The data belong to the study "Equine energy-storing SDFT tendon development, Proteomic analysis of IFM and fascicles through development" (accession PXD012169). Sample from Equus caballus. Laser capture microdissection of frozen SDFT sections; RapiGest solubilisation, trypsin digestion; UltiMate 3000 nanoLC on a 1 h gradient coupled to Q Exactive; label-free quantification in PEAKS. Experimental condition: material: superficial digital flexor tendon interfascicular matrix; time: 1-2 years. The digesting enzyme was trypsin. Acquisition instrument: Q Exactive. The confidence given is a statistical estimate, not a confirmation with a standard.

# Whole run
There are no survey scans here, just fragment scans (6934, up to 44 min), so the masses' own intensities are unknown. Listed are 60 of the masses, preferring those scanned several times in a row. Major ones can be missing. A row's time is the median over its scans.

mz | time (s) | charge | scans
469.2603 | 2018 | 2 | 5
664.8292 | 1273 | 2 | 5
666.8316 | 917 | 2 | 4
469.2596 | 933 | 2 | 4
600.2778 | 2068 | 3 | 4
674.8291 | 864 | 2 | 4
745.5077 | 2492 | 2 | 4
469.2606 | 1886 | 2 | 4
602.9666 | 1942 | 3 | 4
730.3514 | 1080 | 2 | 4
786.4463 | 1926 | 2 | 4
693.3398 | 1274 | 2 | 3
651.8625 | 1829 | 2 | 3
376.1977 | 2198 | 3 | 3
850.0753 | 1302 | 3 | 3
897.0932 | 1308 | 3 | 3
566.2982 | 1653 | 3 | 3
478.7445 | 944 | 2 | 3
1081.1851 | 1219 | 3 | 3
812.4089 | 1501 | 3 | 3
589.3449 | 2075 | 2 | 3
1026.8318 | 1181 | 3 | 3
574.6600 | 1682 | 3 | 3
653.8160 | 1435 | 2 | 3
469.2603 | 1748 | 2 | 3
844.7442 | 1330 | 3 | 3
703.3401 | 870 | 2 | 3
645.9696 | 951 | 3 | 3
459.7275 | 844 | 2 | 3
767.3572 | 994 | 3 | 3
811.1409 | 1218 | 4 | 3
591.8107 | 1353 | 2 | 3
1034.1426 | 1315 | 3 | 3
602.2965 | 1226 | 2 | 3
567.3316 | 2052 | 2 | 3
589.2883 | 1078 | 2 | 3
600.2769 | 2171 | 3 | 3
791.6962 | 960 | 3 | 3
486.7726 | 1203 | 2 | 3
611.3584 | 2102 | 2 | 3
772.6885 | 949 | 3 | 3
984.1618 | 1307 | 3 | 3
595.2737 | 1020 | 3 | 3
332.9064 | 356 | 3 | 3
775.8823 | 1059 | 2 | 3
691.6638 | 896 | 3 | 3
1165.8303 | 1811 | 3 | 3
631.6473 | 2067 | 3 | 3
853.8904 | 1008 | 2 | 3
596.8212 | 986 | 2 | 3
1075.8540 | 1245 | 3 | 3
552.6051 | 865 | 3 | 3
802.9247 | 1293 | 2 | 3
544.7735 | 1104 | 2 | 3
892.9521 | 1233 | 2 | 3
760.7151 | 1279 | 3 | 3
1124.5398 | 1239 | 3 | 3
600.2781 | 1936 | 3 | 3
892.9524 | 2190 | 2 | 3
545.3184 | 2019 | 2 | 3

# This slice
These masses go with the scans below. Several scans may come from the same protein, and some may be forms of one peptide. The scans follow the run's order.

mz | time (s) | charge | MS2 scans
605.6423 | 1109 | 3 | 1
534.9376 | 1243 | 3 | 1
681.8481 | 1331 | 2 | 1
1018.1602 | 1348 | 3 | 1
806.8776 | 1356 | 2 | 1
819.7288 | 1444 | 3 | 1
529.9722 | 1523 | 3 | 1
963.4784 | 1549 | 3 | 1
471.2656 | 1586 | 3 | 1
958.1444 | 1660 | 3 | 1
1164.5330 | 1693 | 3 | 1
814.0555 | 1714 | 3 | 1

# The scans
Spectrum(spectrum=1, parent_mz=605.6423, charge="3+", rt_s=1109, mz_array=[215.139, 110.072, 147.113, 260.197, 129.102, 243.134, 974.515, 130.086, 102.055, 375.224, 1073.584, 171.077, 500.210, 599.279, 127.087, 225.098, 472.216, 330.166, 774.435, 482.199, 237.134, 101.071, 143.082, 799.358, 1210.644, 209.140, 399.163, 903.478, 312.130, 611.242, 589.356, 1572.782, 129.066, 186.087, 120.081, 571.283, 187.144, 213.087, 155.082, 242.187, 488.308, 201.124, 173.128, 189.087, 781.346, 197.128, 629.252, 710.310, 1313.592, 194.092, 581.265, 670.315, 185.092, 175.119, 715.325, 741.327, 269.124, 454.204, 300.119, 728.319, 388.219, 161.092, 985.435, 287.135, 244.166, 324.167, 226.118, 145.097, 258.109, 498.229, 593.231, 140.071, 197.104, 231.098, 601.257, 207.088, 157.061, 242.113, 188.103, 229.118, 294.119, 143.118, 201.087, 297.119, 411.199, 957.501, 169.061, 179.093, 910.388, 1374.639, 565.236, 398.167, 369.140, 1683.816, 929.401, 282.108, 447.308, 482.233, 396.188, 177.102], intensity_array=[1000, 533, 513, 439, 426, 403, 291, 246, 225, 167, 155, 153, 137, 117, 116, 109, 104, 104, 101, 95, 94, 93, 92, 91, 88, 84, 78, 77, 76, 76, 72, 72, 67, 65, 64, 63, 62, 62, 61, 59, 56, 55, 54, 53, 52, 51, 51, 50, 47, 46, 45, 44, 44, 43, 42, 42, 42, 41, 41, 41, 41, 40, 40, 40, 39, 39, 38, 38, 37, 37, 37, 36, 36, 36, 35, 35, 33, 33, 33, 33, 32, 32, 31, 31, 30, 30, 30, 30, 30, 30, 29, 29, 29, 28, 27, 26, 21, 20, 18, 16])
Ions assigned: 147.113 is y1 | 260.197 is y2 | 375.224 is y3 | 488.308 is y4 | 589.356 is y5 | 774.435 is y7 | 903.478 is y8 | 974.515 is y9 | 1073.584 is y10 | 1210.644 is y11 | 1572.782 is y15 | 243.134 is b2 | 129.102 is y1-H2O | 130.086 is y1-NH3 | 242.187 is y2-H2O | 1683.816 is y16-H2O | 215.139 is a2 | 161.092 is internal TS-CO | 171.077 is internal TS-H2O | 186.087 is internal GQ | 189.087 is internal TS | 197.104 is internal SH-CO | 201.087 is internal AE | 201.124 is internal LD-CO | 207.088 is internal SH-H2O | 209.140 is internal HV-CO | 213.087 is internal ET-H2O | 225.098 is internal SH | 229.118 is internal LD | 231.098 is internal ET | 237.134 is internal HV | 258.109 is internal AEG | 269.124 is internal GQT-H2O | 287.135 is internal GQT | 294.119 is internal SSH-H2O | 312.130 is internal SSH | 324.167 is internal SHV | 330.166 is internal TLD | 399.163 is internal SSSH | 411.199 is internal SSHV | 101.071 is Imm-Q | 102.055 is Imm-E | 110.072 is Imm-H
Sequences that fit:
1) IETSSSHVAEGQTLDLK [near certain]

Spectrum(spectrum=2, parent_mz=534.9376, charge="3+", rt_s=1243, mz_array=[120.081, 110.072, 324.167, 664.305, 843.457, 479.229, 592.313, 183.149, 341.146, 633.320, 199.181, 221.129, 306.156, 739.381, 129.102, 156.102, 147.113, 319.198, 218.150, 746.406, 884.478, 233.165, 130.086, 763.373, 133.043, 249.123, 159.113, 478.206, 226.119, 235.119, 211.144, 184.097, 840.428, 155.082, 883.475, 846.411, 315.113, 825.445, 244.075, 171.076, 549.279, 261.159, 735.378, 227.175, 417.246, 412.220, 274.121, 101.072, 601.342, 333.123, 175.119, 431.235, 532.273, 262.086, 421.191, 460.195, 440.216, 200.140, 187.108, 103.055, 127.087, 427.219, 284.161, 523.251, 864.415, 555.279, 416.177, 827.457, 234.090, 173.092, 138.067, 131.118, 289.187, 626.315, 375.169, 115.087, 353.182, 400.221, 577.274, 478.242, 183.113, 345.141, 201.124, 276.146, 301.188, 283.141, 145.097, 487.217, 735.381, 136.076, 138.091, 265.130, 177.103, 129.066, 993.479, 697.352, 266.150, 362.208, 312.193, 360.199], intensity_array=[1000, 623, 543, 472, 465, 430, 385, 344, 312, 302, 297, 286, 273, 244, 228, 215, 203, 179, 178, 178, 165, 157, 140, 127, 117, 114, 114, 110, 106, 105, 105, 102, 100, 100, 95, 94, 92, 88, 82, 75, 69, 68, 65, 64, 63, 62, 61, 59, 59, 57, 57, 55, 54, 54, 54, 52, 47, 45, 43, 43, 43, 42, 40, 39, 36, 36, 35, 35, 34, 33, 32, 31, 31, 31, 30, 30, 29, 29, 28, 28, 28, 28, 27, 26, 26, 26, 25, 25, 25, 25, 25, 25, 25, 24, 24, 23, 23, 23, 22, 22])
Ions assigned: 147.113 is y1 | 218.150 is y2 | 319.198 is y3 | 479.229 is y4 | 592.313 is y5 | 739.381 is y6 | 840.428 is y7 | 427.219 is y12^3 | 187.108 is b2 | 324.167 is b3 | 478.242 is b5 | 549.279 is b6 | 664.305 is b7 | 763.373 is b8 | 864.415 is b9 | 129.102 is y1-H2O | 130.086 is y1-NH3 | 200.140 is y2-H2O | 201.124 is y2-NH3 | 301.188 is y3-H2O | 306.156 is b3-H2O | 846.411 is b9-H2O | 993.479 is b10-H2O | 159.113 is a2 | 735.378 is a8 | 101.072 is internal GA-CO | 127.087 is internal PG-CO | 129.066 is internal GA | 145.097 is internal TA-CO | 155.082 is internal PG | 173.092 is internal TA | 221.129 is internal TF-CO | 226.119 is internal PGA | 233.165 is internal FI-CO | 234.090 is internal C(+57.02)T-CO | 235.119 is internal HP | 244.075 is internal C(+57.02)T-H2O | 249.123 is internal TF | 261.159 is internal FI | 262.086 is internal C(+57.02)T | 274.121 is internal IC(+57.02) | 315.113 is internal C(+57.02)TA-H2O | 333.123 is internal C(+57.02)TA | 341.146 is internal PGAD | 362.208 is internal TFI | 375.169 is internal IC(+57.02)T | 421.191 is internal FIC(+57.02) | 440.216 is internal PGADV | 110.072 is Imm-H | 120.081 is Imm-F | 133.043 is Imm-C(cam)
Sequences that fit:
1) SVHPGADVTFIC(+57.02)TAK [near certain]

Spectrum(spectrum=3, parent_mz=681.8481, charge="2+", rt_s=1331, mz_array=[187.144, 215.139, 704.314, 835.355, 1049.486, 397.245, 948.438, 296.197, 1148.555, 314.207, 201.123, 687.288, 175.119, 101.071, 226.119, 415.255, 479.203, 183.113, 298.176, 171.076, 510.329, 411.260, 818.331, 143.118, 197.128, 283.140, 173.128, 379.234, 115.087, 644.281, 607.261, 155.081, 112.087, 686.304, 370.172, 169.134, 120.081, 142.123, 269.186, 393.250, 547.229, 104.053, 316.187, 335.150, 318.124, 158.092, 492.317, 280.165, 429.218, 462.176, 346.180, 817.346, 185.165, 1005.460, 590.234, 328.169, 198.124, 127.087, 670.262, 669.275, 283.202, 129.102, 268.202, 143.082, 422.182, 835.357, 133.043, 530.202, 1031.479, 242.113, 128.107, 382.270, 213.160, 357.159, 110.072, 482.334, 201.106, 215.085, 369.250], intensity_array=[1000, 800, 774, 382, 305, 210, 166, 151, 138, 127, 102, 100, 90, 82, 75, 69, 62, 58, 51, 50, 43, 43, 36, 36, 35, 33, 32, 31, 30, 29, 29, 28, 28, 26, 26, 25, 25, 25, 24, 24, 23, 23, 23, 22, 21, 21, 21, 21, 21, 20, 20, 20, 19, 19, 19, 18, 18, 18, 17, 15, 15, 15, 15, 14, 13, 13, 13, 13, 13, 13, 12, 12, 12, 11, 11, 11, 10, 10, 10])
Ions assigned: 175.119 is y1 | 335.150 is y2 | 422.182 is y3 | 479.203 is y4 | 607.261 is y5 | 704.314 is y6 | 835.355 is y7 | 948.438 is y8 | 1049.486 is y9 | 1148.555 is y10 | 215.139 is b2 | 314.207 is b3 | 415.255 is b4 | 158.092 is y1-NH3 | 318.124 is y2-NH3 | 462.176 is y4-NH3 | 590.234 is y5-NH3 | 686.304 is y6-H2O | 687.288 is y6-NH3 | 817.346 is y7-H2O | 818.331 is y7-NH3 | 1031.479 is y9-H2O | 197.128 is b2-H2O | 296.197 is b3-H2O | 397.245 is b4-H2O | 510.329 is b5-H2O | 187.144 is a2 | 173.128 is internal VT-CO | 183.113 is internal VT-H2O | 185.165 is internal LV-CO | 198.124 is internal PQ-CO | 201.123 is internal VT | 213.160 is internal LV | 226.119 is internal PQ | 283.140 is internal PQG | 328.169 is internal TIM-H2O | 346.180 is internal TIM | 357.159 is internal MPQ | 370.172 is internal PQGS | 530.202 is internal PQGSC(+57.02) | 101.071 is Imm-Q | 104.053 is Imm-M | 112.087 is Imm-R-NH3 | 133.043 is Imm-C(cam)
Sequences that fit:
1) TLVTIMPQGSC(+57.02)R [near certain]

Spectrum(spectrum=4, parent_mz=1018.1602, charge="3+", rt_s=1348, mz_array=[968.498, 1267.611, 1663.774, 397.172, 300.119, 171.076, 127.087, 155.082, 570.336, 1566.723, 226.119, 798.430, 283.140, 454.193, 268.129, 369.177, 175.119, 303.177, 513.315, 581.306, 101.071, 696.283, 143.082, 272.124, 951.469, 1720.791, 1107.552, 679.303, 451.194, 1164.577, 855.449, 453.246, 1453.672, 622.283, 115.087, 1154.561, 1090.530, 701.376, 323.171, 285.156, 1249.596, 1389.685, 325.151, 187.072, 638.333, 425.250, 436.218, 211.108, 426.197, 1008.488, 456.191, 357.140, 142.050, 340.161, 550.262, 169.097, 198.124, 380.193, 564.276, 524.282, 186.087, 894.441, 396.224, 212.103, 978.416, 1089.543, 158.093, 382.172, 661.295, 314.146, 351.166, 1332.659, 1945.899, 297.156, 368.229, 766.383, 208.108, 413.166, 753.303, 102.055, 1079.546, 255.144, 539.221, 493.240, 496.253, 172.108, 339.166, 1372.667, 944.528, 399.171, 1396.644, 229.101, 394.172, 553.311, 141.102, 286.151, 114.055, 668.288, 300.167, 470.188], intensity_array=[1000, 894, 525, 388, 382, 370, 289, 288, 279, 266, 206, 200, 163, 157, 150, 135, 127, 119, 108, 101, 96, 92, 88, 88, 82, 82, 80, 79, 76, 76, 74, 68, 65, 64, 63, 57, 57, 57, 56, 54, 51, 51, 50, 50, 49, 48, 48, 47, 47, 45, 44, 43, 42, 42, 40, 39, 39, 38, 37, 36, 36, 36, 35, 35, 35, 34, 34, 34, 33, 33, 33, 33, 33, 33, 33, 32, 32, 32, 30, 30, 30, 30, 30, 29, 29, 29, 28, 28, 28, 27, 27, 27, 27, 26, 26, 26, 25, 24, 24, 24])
Ions assigned: 175.119 is y1 | 303.177 is y3 | 513.315 is y5 | 570.336 is y6 | 701.376 is y7 | 798.430 is y8 | 855.449 is y9 | 968.498 is y10 | 1154.561 is y12 | 1267.611 is y13 | 1396.644 is y14 | 1453.672 is y15 | 1566.723 is y16 | 1663.774 is y17 | 1720.791 is y18 | 1945.899 is y21 | 155.082 is b2 | 283.140 is b3 | 340.161 is b4 | 453.246 is b5 | 581.306 is b6 | 766.383 is b8 | 894.441 is b9 | 951.469 is b10 | 1008.488 is b11 | 1107.552 is b12 | 1164.577 is b13 | 1332.659 is b15 | 1389.685 is b16 | 158.093 is y1-NH3 | 286.151 is y3-NH3 | 553.311 is y6-NH3 | 1249.596 is y13-H2O | 436.218 is b5-NH3 | 564.276 is b6-NH3 | 1089.543 is b12-H2O | 1090.530 is b12-NH3 | 1372.667 is b16-NH3 | 127.087 is a2 | 255.144 is a3 | 425.250 is a5 | 141.102 is internal PA-CO | 143.082 is internal P(+15.99)G-CO | 169.097 is internal PA | 171.076 is internal P(+15.99)G | 186.087 is internal QG | 187.072 is internal GE | 198.124 is internal PQ-CO | 211.108 is internal PP(+15.99) | 226.119 is internal PQ | 229.101 is internal PM | 268.129 is internal GPP(+15.99) | 300.119 is internal P(+15.99)GE | 314.146 is internal QGQ | 323.171 is internal PAGP | 325.151 is internal GPP(+15.99)G | 339.166 is internal AGPP(+15.99) | 357.140 is internal GEP(+15.99)G | 396.224 is internal PQGL | 397.172 is internal PP(+15.99)GE | 399.171 is internal P(+15.99)GPM | 413.166 is internal P(+15.99)GEP(+15.99) | 456.191 is internal P(+15.99)GPMG | 470.188 is internal P(+15.99)GEP(+15.99)G | 493.240 is internal PAGPP(+15.99)G | 524.282 is internal PQGLQ | 101.071 is Imm-Q | 102.055 is Imm-E
Sequences that fit:
1) GPQGLQGQQGGVGPAGPP(+15.99)GEP(+15.99)GEP(+15.99)GPMGPIGAR [very likely]

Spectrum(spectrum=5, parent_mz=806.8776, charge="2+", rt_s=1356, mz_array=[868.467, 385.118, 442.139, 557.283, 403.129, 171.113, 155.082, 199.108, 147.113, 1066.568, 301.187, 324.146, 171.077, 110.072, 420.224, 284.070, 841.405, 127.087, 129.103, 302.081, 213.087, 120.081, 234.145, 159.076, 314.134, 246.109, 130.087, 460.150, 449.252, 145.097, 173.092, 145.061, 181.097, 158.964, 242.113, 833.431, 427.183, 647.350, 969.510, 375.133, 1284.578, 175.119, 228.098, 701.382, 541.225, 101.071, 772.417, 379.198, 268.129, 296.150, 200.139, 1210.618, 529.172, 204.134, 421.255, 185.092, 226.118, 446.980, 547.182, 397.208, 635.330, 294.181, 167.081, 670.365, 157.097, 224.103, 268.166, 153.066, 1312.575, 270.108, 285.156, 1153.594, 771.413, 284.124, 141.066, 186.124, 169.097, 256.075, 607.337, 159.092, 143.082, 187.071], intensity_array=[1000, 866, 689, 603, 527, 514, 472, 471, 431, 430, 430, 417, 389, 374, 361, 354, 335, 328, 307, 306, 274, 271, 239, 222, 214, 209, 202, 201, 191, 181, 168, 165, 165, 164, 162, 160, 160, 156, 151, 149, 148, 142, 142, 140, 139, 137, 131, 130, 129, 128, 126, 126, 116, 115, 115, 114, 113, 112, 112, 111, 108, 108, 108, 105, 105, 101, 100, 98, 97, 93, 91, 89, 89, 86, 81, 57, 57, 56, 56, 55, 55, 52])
Ions assigned: 147.113 is y1 | 234.145 is y2 | 420.224 is y3 | 557.283 is y4 | 670.365 is y5 | 771.413 is y6 | 868.467 is y7 | 969.510 is y8 | 1066.568 is y9 | 1153.594 is y10 | 1210.618 is y11 | 302.081 is b3 | 403.129 is b4 | 460.150 is b5 | 547.182 is b6 | 129.103 is y1-H2O | 130.087 is y1-NH3 | 284.070 is b3-H2O | 385.118 is b4-H2O | 442.139 is b5-H2O | 529.172 is b6-H2O | 375.133 is a4 | 141.066 is internal SA-H2O | 145.061 is internal GS | 145.097 is internal AT-CO | 155.082 is internal AT-H2O | 157.097 is internal SP-CO | 159.076 is internal SA | 167.081 is internal SP-H2O | 171.113 is internal PT-CO | 173.092 is internal AT | 181.097 is internal PT-H2O | 185.092 is internal SP | 199.108 is internal PT | 224.103 is internal GSP-H2O | 228.098 is internal TGS-H2O | 242.113 is internal GSP | 246.109 is internal TGS | 296.150 is internal HW-CO | 324.146 is internal HW | 397.208 is internal PTPT | 449.252 is internal PTIH | 635.330 is internal PTIHW | 647.350 is internal PTPTIH | 110.072 is Imm-H | 159.092 is Imm-W
Sequences that fit:
1) C(+39.99)SATGSPTPTIHWSK [likely]

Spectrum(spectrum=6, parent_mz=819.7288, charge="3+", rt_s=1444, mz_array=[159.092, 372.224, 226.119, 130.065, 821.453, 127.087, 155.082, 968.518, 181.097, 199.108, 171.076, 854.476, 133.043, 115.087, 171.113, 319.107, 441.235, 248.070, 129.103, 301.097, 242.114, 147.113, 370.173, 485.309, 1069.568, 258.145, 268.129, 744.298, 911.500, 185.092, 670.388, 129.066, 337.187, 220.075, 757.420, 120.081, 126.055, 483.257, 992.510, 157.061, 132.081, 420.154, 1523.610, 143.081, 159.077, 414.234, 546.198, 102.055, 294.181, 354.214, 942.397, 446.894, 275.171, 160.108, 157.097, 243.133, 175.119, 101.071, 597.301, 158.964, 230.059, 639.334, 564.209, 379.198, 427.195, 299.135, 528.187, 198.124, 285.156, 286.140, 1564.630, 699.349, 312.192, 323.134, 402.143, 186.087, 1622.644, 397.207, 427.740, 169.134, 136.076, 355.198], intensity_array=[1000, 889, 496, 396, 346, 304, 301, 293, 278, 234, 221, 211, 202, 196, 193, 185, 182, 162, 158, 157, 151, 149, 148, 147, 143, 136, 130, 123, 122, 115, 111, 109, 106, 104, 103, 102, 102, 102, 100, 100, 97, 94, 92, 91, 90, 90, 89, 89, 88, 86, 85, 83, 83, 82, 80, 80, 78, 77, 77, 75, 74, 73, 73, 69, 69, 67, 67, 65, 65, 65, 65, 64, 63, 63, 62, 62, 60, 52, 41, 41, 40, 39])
Ions assigned: 147.113 is y1 | 275.171 is y2 | 372.224 is y3 | 485.309 is y4 | 670.388 is y6 | 757.420 is y7 | 854.476 is y8 | 427.740 is y8^2 | 911.500 is y9 | 968.518 is y10 | 1069.568 is y11 | 248.070 is b2 | 319.107 is b3 | 420.154 is b4 | 564.209 is b6 | 129.103 is y1-H2O | 258.145 is y2-NH3 | 354.214 is y3-H2O | 355.198 is y3-NH3 | 230.059 is b2-H2O | 301.097 is b3-H2O | 402.143 is b4-H2O | 546.198 is b6-H2O | 744.298 is b8-H2O | 942.397 is b10-H2O | 133.043 is a1 | 220.075 is a2 | 127.087 is internal GP-CO | 155.082 is internal GP | 157.097 is internal SP-CO | 159.077 is internal SA | 171.113 is internal PT-CO | 181.097 is internal PT-H2O | 185.092 is internal SP | 186.087 is internal GQ | 198.124 is internal PQ-CO | 199.108 is internal PT | 226.119 is internal PQ | 242.114 is internal GSP | 243.133 is internal LE | 268.129 is internal SPT-H2O | 286.140 is internal SPT | 294.181 is internal PTL-H2O | 299.135 is internal GGPS | 312.192 is internal PTL | 370.173 is internal PSGQ | 397.207 is internal PTPT | 441.235 is internal PTLE | 483.257 is internal PSGQL | 639.334 is internal PTPTLE | 101.071 is Imm-Q | 102.055 is Imm-E | 159.092 is Imm-W
Sequences that fit:
1) C(+57.02)SATGSPTPTLEWTGGPSGQLPQK [near certain]

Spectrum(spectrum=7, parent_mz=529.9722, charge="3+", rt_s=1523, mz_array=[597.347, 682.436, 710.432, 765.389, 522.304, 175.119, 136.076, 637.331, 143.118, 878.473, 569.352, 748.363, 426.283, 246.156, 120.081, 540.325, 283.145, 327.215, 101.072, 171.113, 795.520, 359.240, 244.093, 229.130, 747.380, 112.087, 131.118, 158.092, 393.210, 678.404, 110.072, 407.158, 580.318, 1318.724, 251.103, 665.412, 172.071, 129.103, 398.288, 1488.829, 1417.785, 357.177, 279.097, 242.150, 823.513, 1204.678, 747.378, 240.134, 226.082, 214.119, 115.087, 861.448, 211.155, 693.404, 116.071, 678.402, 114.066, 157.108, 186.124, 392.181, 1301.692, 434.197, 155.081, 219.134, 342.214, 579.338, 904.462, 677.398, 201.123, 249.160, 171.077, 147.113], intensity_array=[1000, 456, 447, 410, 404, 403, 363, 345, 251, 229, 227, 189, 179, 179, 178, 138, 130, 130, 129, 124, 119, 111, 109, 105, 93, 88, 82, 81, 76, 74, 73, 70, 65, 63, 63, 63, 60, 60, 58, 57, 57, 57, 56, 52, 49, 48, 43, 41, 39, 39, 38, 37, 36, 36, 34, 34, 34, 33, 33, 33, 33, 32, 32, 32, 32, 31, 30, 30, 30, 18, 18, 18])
Ions assigned: 175.119 is y1 | 246.156 is y2 | 359.240 is y3 | 522.304 is y4 | 637.331 is y5 | 765.389 is y6 | 878.473 is y7 | 327.215 is b3 | 426.283 is b4 | 540.325 is b5 | 597.347 is b6 | 710.432 is b7 | 823.513 is b8 | 157.108 is y1-H2O | 158.092 is y1-NH3 | 229.130 is y2-NH3 | 342.214 is y3-NH3 | 747.378 is y6-H2O | 748.363 is y6-NH3 | 861.448 is y7-NH3 | 120.081 is b2-NH3^2 | 579.338 is b6-H2O | 580.318 is b6-NH3 | 693.404 is b7-NH3 | 398.288 is a4 | 569.352 is a6 | 682.436 is a7 | 795.520 is a8 | 143.118 is internal VA-CO | 171.113 is internal VA | 172.071 is internal NG | 186.124 is internal VN-CO | 214.119 is internal VN | 242.150 is internal LQ | 244.093 is internal QD | 251.103 is internal DY-CO | 279.097 is internal DY | 357.177 is internal LQD | 392.181 is internal DYL | 407.158 is internal QDY | 101.072 is Imm-Q | 112.087 is Imm-R-NH3 | 136.076 is Imm-Y
Sequences that fit:
1) RVAVNGLLQDYLAR [near certain]

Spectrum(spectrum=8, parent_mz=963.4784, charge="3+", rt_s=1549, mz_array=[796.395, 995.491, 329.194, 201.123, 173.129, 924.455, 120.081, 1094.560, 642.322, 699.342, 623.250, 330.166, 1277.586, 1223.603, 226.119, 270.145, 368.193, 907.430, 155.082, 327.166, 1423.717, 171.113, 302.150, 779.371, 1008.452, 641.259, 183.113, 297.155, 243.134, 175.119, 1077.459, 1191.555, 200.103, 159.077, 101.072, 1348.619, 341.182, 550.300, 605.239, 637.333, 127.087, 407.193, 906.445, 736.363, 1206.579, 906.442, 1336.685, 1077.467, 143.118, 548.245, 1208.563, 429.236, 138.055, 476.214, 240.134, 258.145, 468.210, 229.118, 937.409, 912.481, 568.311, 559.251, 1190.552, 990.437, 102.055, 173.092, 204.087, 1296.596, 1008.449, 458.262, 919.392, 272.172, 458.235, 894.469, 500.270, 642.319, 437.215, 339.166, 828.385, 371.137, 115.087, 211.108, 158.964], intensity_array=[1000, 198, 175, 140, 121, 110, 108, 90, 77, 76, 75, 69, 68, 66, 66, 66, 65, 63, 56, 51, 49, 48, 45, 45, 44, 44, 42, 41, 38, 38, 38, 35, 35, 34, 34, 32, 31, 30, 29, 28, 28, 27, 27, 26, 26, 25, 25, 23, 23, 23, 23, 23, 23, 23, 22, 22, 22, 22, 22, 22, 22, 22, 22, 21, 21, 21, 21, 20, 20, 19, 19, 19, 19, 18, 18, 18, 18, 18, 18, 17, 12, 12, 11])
Ions assigned: 175.119 is y1 | 272.172 is y2 | 329.194 is y3 | 458.235 is y4 | 642.319 is y6 | 699.342 is y7 | 796.395 is y8 | 924.455 is y9 | 995.491 is y10 | 1094.560 is y11 | 1223.603 is y12 | 1336.685 is y13 | 1423.717 is y14 | 173.092 is b2 | 407.193 is b4 | 641.259 is b6 | 937.409 is b9 | 1008.449 is b10 | 1208.563 is b12 | 779.371 is y8-NH3 | 906.442 is y9-H2O | 907.430 is y9-NH3 | 1206.579 is y12-NH3 | 155.082 is b2-H2O | 302.150 is b3-H2O | 476.214 is b5-H2O | 623.250 is b6-H2O | 919.392 is b9-H2O | 990.437 is b10-H2O | 1077.467 is b11-H2O | 1190.552 is b12-H2O | 1277.586 is b13-H2O | 1348.619 is b14-H2O | 143.118 is internal AV-CO | 159.077 is internal AS | 171.113 is internal AV | 173.129 is internal SI-CO | 183.113 is internal SI-H2O | 200.103 is internal QA | 201.123 is internal SI | 211.108 is internal EV-H2O | 226.119 is internal PQ | 229.118 is internal EV | 240.134 is internal SAV-H2O | 243.134 is internal LE | 258.145 is internal SAV | 297.155 is internal PQA | 330.166 is internal SLE | 339.166 is internal PGPS | 368.193 is internal PQAA | 429.236 is internal VSLE | 468.210 is internal PGPSE | 568.311 is internal PQAASI | 101.072 is Imm-Q | 102.055 is Imm-E | 120.081 is Imm-F
Sequences that fit:
1) ATFSSM(+15.99)PQAASISAVSLEVAQPGPSEGPR [near certain]

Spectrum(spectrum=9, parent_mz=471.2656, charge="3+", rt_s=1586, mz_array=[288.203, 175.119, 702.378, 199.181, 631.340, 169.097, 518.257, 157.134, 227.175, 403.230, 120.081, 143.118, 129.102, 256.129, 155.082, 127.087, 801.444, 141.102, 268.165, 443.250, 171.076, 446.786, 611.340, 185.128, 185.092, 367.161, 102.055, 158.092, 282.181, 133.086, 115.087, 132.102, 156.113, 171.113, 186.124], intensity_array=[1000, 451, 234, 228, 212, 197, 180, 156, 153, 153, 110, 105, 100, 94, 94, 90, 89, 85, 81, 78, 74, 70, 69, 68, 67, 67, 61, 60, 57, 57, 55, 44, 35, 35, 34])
Ions assigned: 175.119 is y1 | 288.203 is y2 | 403.230 is y3 | 518.257 is y4 | 631.340 is y5 | 702.378 is y6 | 801.444 is y7 | 227.175 is b2 | 443.250 is b4 | 611.340 is b6 | 158.092 is y1-NH3 | 199.181 is a2 | 141.102 is internal PA-CO | 143.118 is internal AV-CO | 157.134 is internal AL-CO | 169.097 is internal PA | 171.113 is internal AV | 185.092 is internal SP | 185.128 is internal AL | 256.129 is internal SPA | 268.165 is internal PAV | 102.055 is Imm-E
Sequences that fit:
1) LLESPAVALDDIR [near certain]

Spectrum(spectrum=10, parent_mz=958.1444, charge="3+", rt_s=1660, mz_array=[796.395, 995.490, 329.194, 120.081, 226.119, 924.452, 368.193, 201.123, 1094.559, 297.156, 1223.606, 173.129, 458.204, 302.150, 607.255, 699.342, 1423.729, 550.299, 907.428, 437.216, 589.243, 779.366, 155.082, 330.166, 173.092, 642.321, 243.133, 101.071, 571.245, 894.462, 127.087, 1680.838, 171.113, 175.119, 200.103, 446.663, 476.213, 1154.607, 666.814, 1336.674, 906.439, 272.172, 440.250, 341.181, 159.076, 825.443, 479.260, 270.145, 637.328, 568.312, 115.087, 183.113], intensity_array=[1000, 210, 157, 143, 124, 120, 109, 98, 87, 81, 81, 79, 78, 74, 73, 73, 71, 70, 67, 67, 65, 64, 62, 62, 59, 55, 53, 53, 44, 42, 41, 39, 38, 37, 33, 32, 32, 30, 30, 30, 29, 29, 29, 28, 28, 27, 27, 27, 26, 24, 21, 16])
Against scan 8, the neutral mass is about 16.00 Da lighter. The peaks in common include that scan's y7, y8, y9, y10, y11, y12, y13 and y14.
Ions assigned: 175.119 is y1 | 272.172 is y2 | 329.194 is y3 | 642.321 is y6 | 699.342 is y7 | 796.395 is y8 | 924.452 is y9 | 995.490 is y10 | 1094.559 is y11 | 1223.606 is y12 | 1336.674 is y13 | 1423.729 is y14 | 173.092 is b2 | 779.366 is y8-NH3 | 906.439 is y9-H2O | 907.428 is y9-NH3 | 155.082 is b2-H2O | 302.150 is b3-H2O | 476.213 is b5-H2O | 607.255 is b6-H2O | 159.076 is internal AS | 171.113 is internal AV | 173.129 is internal SI-CO | 183.113 is internal SI-H2O | 200.103 is internal QA | 201.123 is internal SI | 226.119 is internal PQ | 243.133 is internal LE | 297.156 is internal PQA | 330.166 is internal SLE | 368.193 is internal PQAA | 568.312 is internal PQAASI | 101.071 is Imm-Q | 120.081 is Imm-F
Sequences that fit:
1) ATFSSMPQAASISAVSLEVAQPGPSEGPR [near certain]

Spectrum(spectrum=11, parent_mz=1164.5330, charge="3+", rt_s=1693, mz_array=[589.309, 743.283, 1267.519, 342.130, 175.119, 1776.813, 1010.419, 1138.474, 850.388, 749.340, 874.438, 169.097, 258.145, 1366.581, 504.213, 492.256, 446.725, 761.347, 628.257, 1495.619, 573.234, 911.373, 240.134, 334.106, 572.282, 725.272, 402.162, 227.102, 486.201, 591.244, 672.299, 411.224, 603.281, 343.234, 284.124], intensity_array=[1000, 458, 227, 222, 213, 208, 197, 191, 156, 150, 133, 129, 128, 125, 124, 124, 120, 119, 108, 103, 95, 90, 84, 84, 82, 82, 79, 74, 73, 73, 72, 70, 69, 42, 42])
Ions assigned: 175.119 is y1 | 492.256 is y4 | 749.340 is y6 | 850.388 is y7 | 1010.419 is y8 | 1138.474 is y9 | 1267.519 is y10 | 1366.581 is y11 | 1495.619 is y12 | 1776.813 is y15 | 258.145 is b3 | 874.438 is b9 | 572.282 is y5-NH3 | 240.134 is b3-H2O | 169.097 is internal PA | 227.102 is internal PE | 284.124 is internal DPA | 334.106 is internal SMD | 342.130 is internal PED | 402.162 is internal DTGQ | 411.224 is internal PALE | 628.257 is internal PEDTGQ
Sequences that fit:
1) ISGISMDVAVPEDTGQDPALEVEQC(+57.02)TC(+57.02)PPGYR [very likely]

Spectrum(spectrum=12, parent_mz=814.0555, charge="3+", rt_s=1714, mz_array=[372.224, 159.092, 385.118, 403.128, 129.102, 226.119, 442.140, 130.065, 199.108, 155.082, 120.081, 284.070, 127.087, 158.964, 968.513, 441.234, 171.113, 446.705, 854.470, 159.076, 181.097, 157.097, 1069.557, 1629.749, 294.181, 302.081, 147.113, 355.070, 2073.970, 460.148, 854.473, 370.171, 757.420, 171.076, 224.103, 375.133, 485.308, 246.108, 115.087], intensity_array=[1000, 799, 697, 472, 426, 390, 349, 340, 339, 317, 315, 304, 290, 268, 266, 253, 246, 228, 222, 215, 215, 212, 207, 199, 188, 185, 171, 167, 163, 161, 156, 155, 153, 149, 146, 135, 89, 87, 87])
Ions assigned: 147.113 is y1 | 372.224 is y3 | 485.308 is y4 | 757.420 is y7 | 854.473 is y8 | 968.513 is y10 | 1069.557 is y11 | 302.081 is b3 | 403.128 is b4 | 460.148 is b5 | 129.102 is y1-H2O | 284.070 is b3-H2O | 385.118 is b4-H2O | 442.140 is b5-H2O | 375.133 is a4 | 127.087 is internal GP-CO | 155.082 is internal GP | 159.076 is internal SA | 171.113 is internal PT-CO | 181.097 is internal PT-H2O | 199.108 is internal PT | 226.119 is internal PQ | 246.108 is internal TGS | 370.171 is internal PSGQ | 441.234 is internal PTLE | 159.092 is Imm-W
Sequences that fit:
1) C(+39.99)SATGSPTPTLEWTGGPSGQLPQK [toss-up]

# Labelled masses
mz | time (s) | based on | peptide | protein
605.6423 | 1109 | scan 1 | IETSSSHVAEGQTLDLK | HSPG2
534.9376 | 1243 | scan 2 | SVHPGADVTFIC(+57.02)TAK | HSPG2
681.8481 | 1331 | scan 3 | TLVTIMPQGSC(+57.02)R | CILP2
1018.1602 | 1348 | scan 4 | GPQGLQGQQGGVGPAGPP(+15.99)GEP(+15.99)GEP(+15.99)GPMGPIGAR | COL5A2
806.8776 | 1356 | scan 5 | C(+39.99)SATGSPTPTIHWSK (uncertain) | HSPG2, if the peptide is right
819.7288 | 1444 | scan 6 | C(+57.02)SATGSPTPTLEWTGGPSGQLPQK | HSPG2
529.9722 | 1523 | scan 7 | RVAVNGLLQDYLAR | CILP2
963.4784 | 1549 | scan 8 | ATFSSM(+15.99)PQAASISAVSLEVAQPGPSEGPR | HSPG2
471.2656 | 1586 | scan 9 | LLESPAVALDDIR | CILP2
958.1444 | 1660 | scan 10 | ATFSSMPQAASISAVSLEVAQPGPSEGPR | HSPG2
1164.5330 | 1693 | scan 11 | ISGISMDVAVPEDTGQDPALEVEQC(+57.02)TC(+57.02)PPGYR | HSPG2
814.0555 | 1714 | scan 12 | C(+39.99)SATGSPTPTLEWTGGPSGQLPQK (only a guess) | HSPG2, if the peptide is right

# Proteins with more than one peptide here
- Scans 1, 2, 6, 8, 10 and 11: 5 peptides of Basement membrane-specific heparan sulfate proteoglycan core protein (HSPG2, F7C0I7). These scans cover residues 1102-1133, 1495-1523, 1782-1796, 1887-1910 and 2844-2860 of its 4423 residues. Scans 5 and 12 may belong here too.
- Scans 3, 7 and 9: 3 peptides of Cartilage intermediate layer protein 2 (CILP2, F7CCP9). These scans cover residues 1009-1034 and 1119-1131 of its 1157 residues.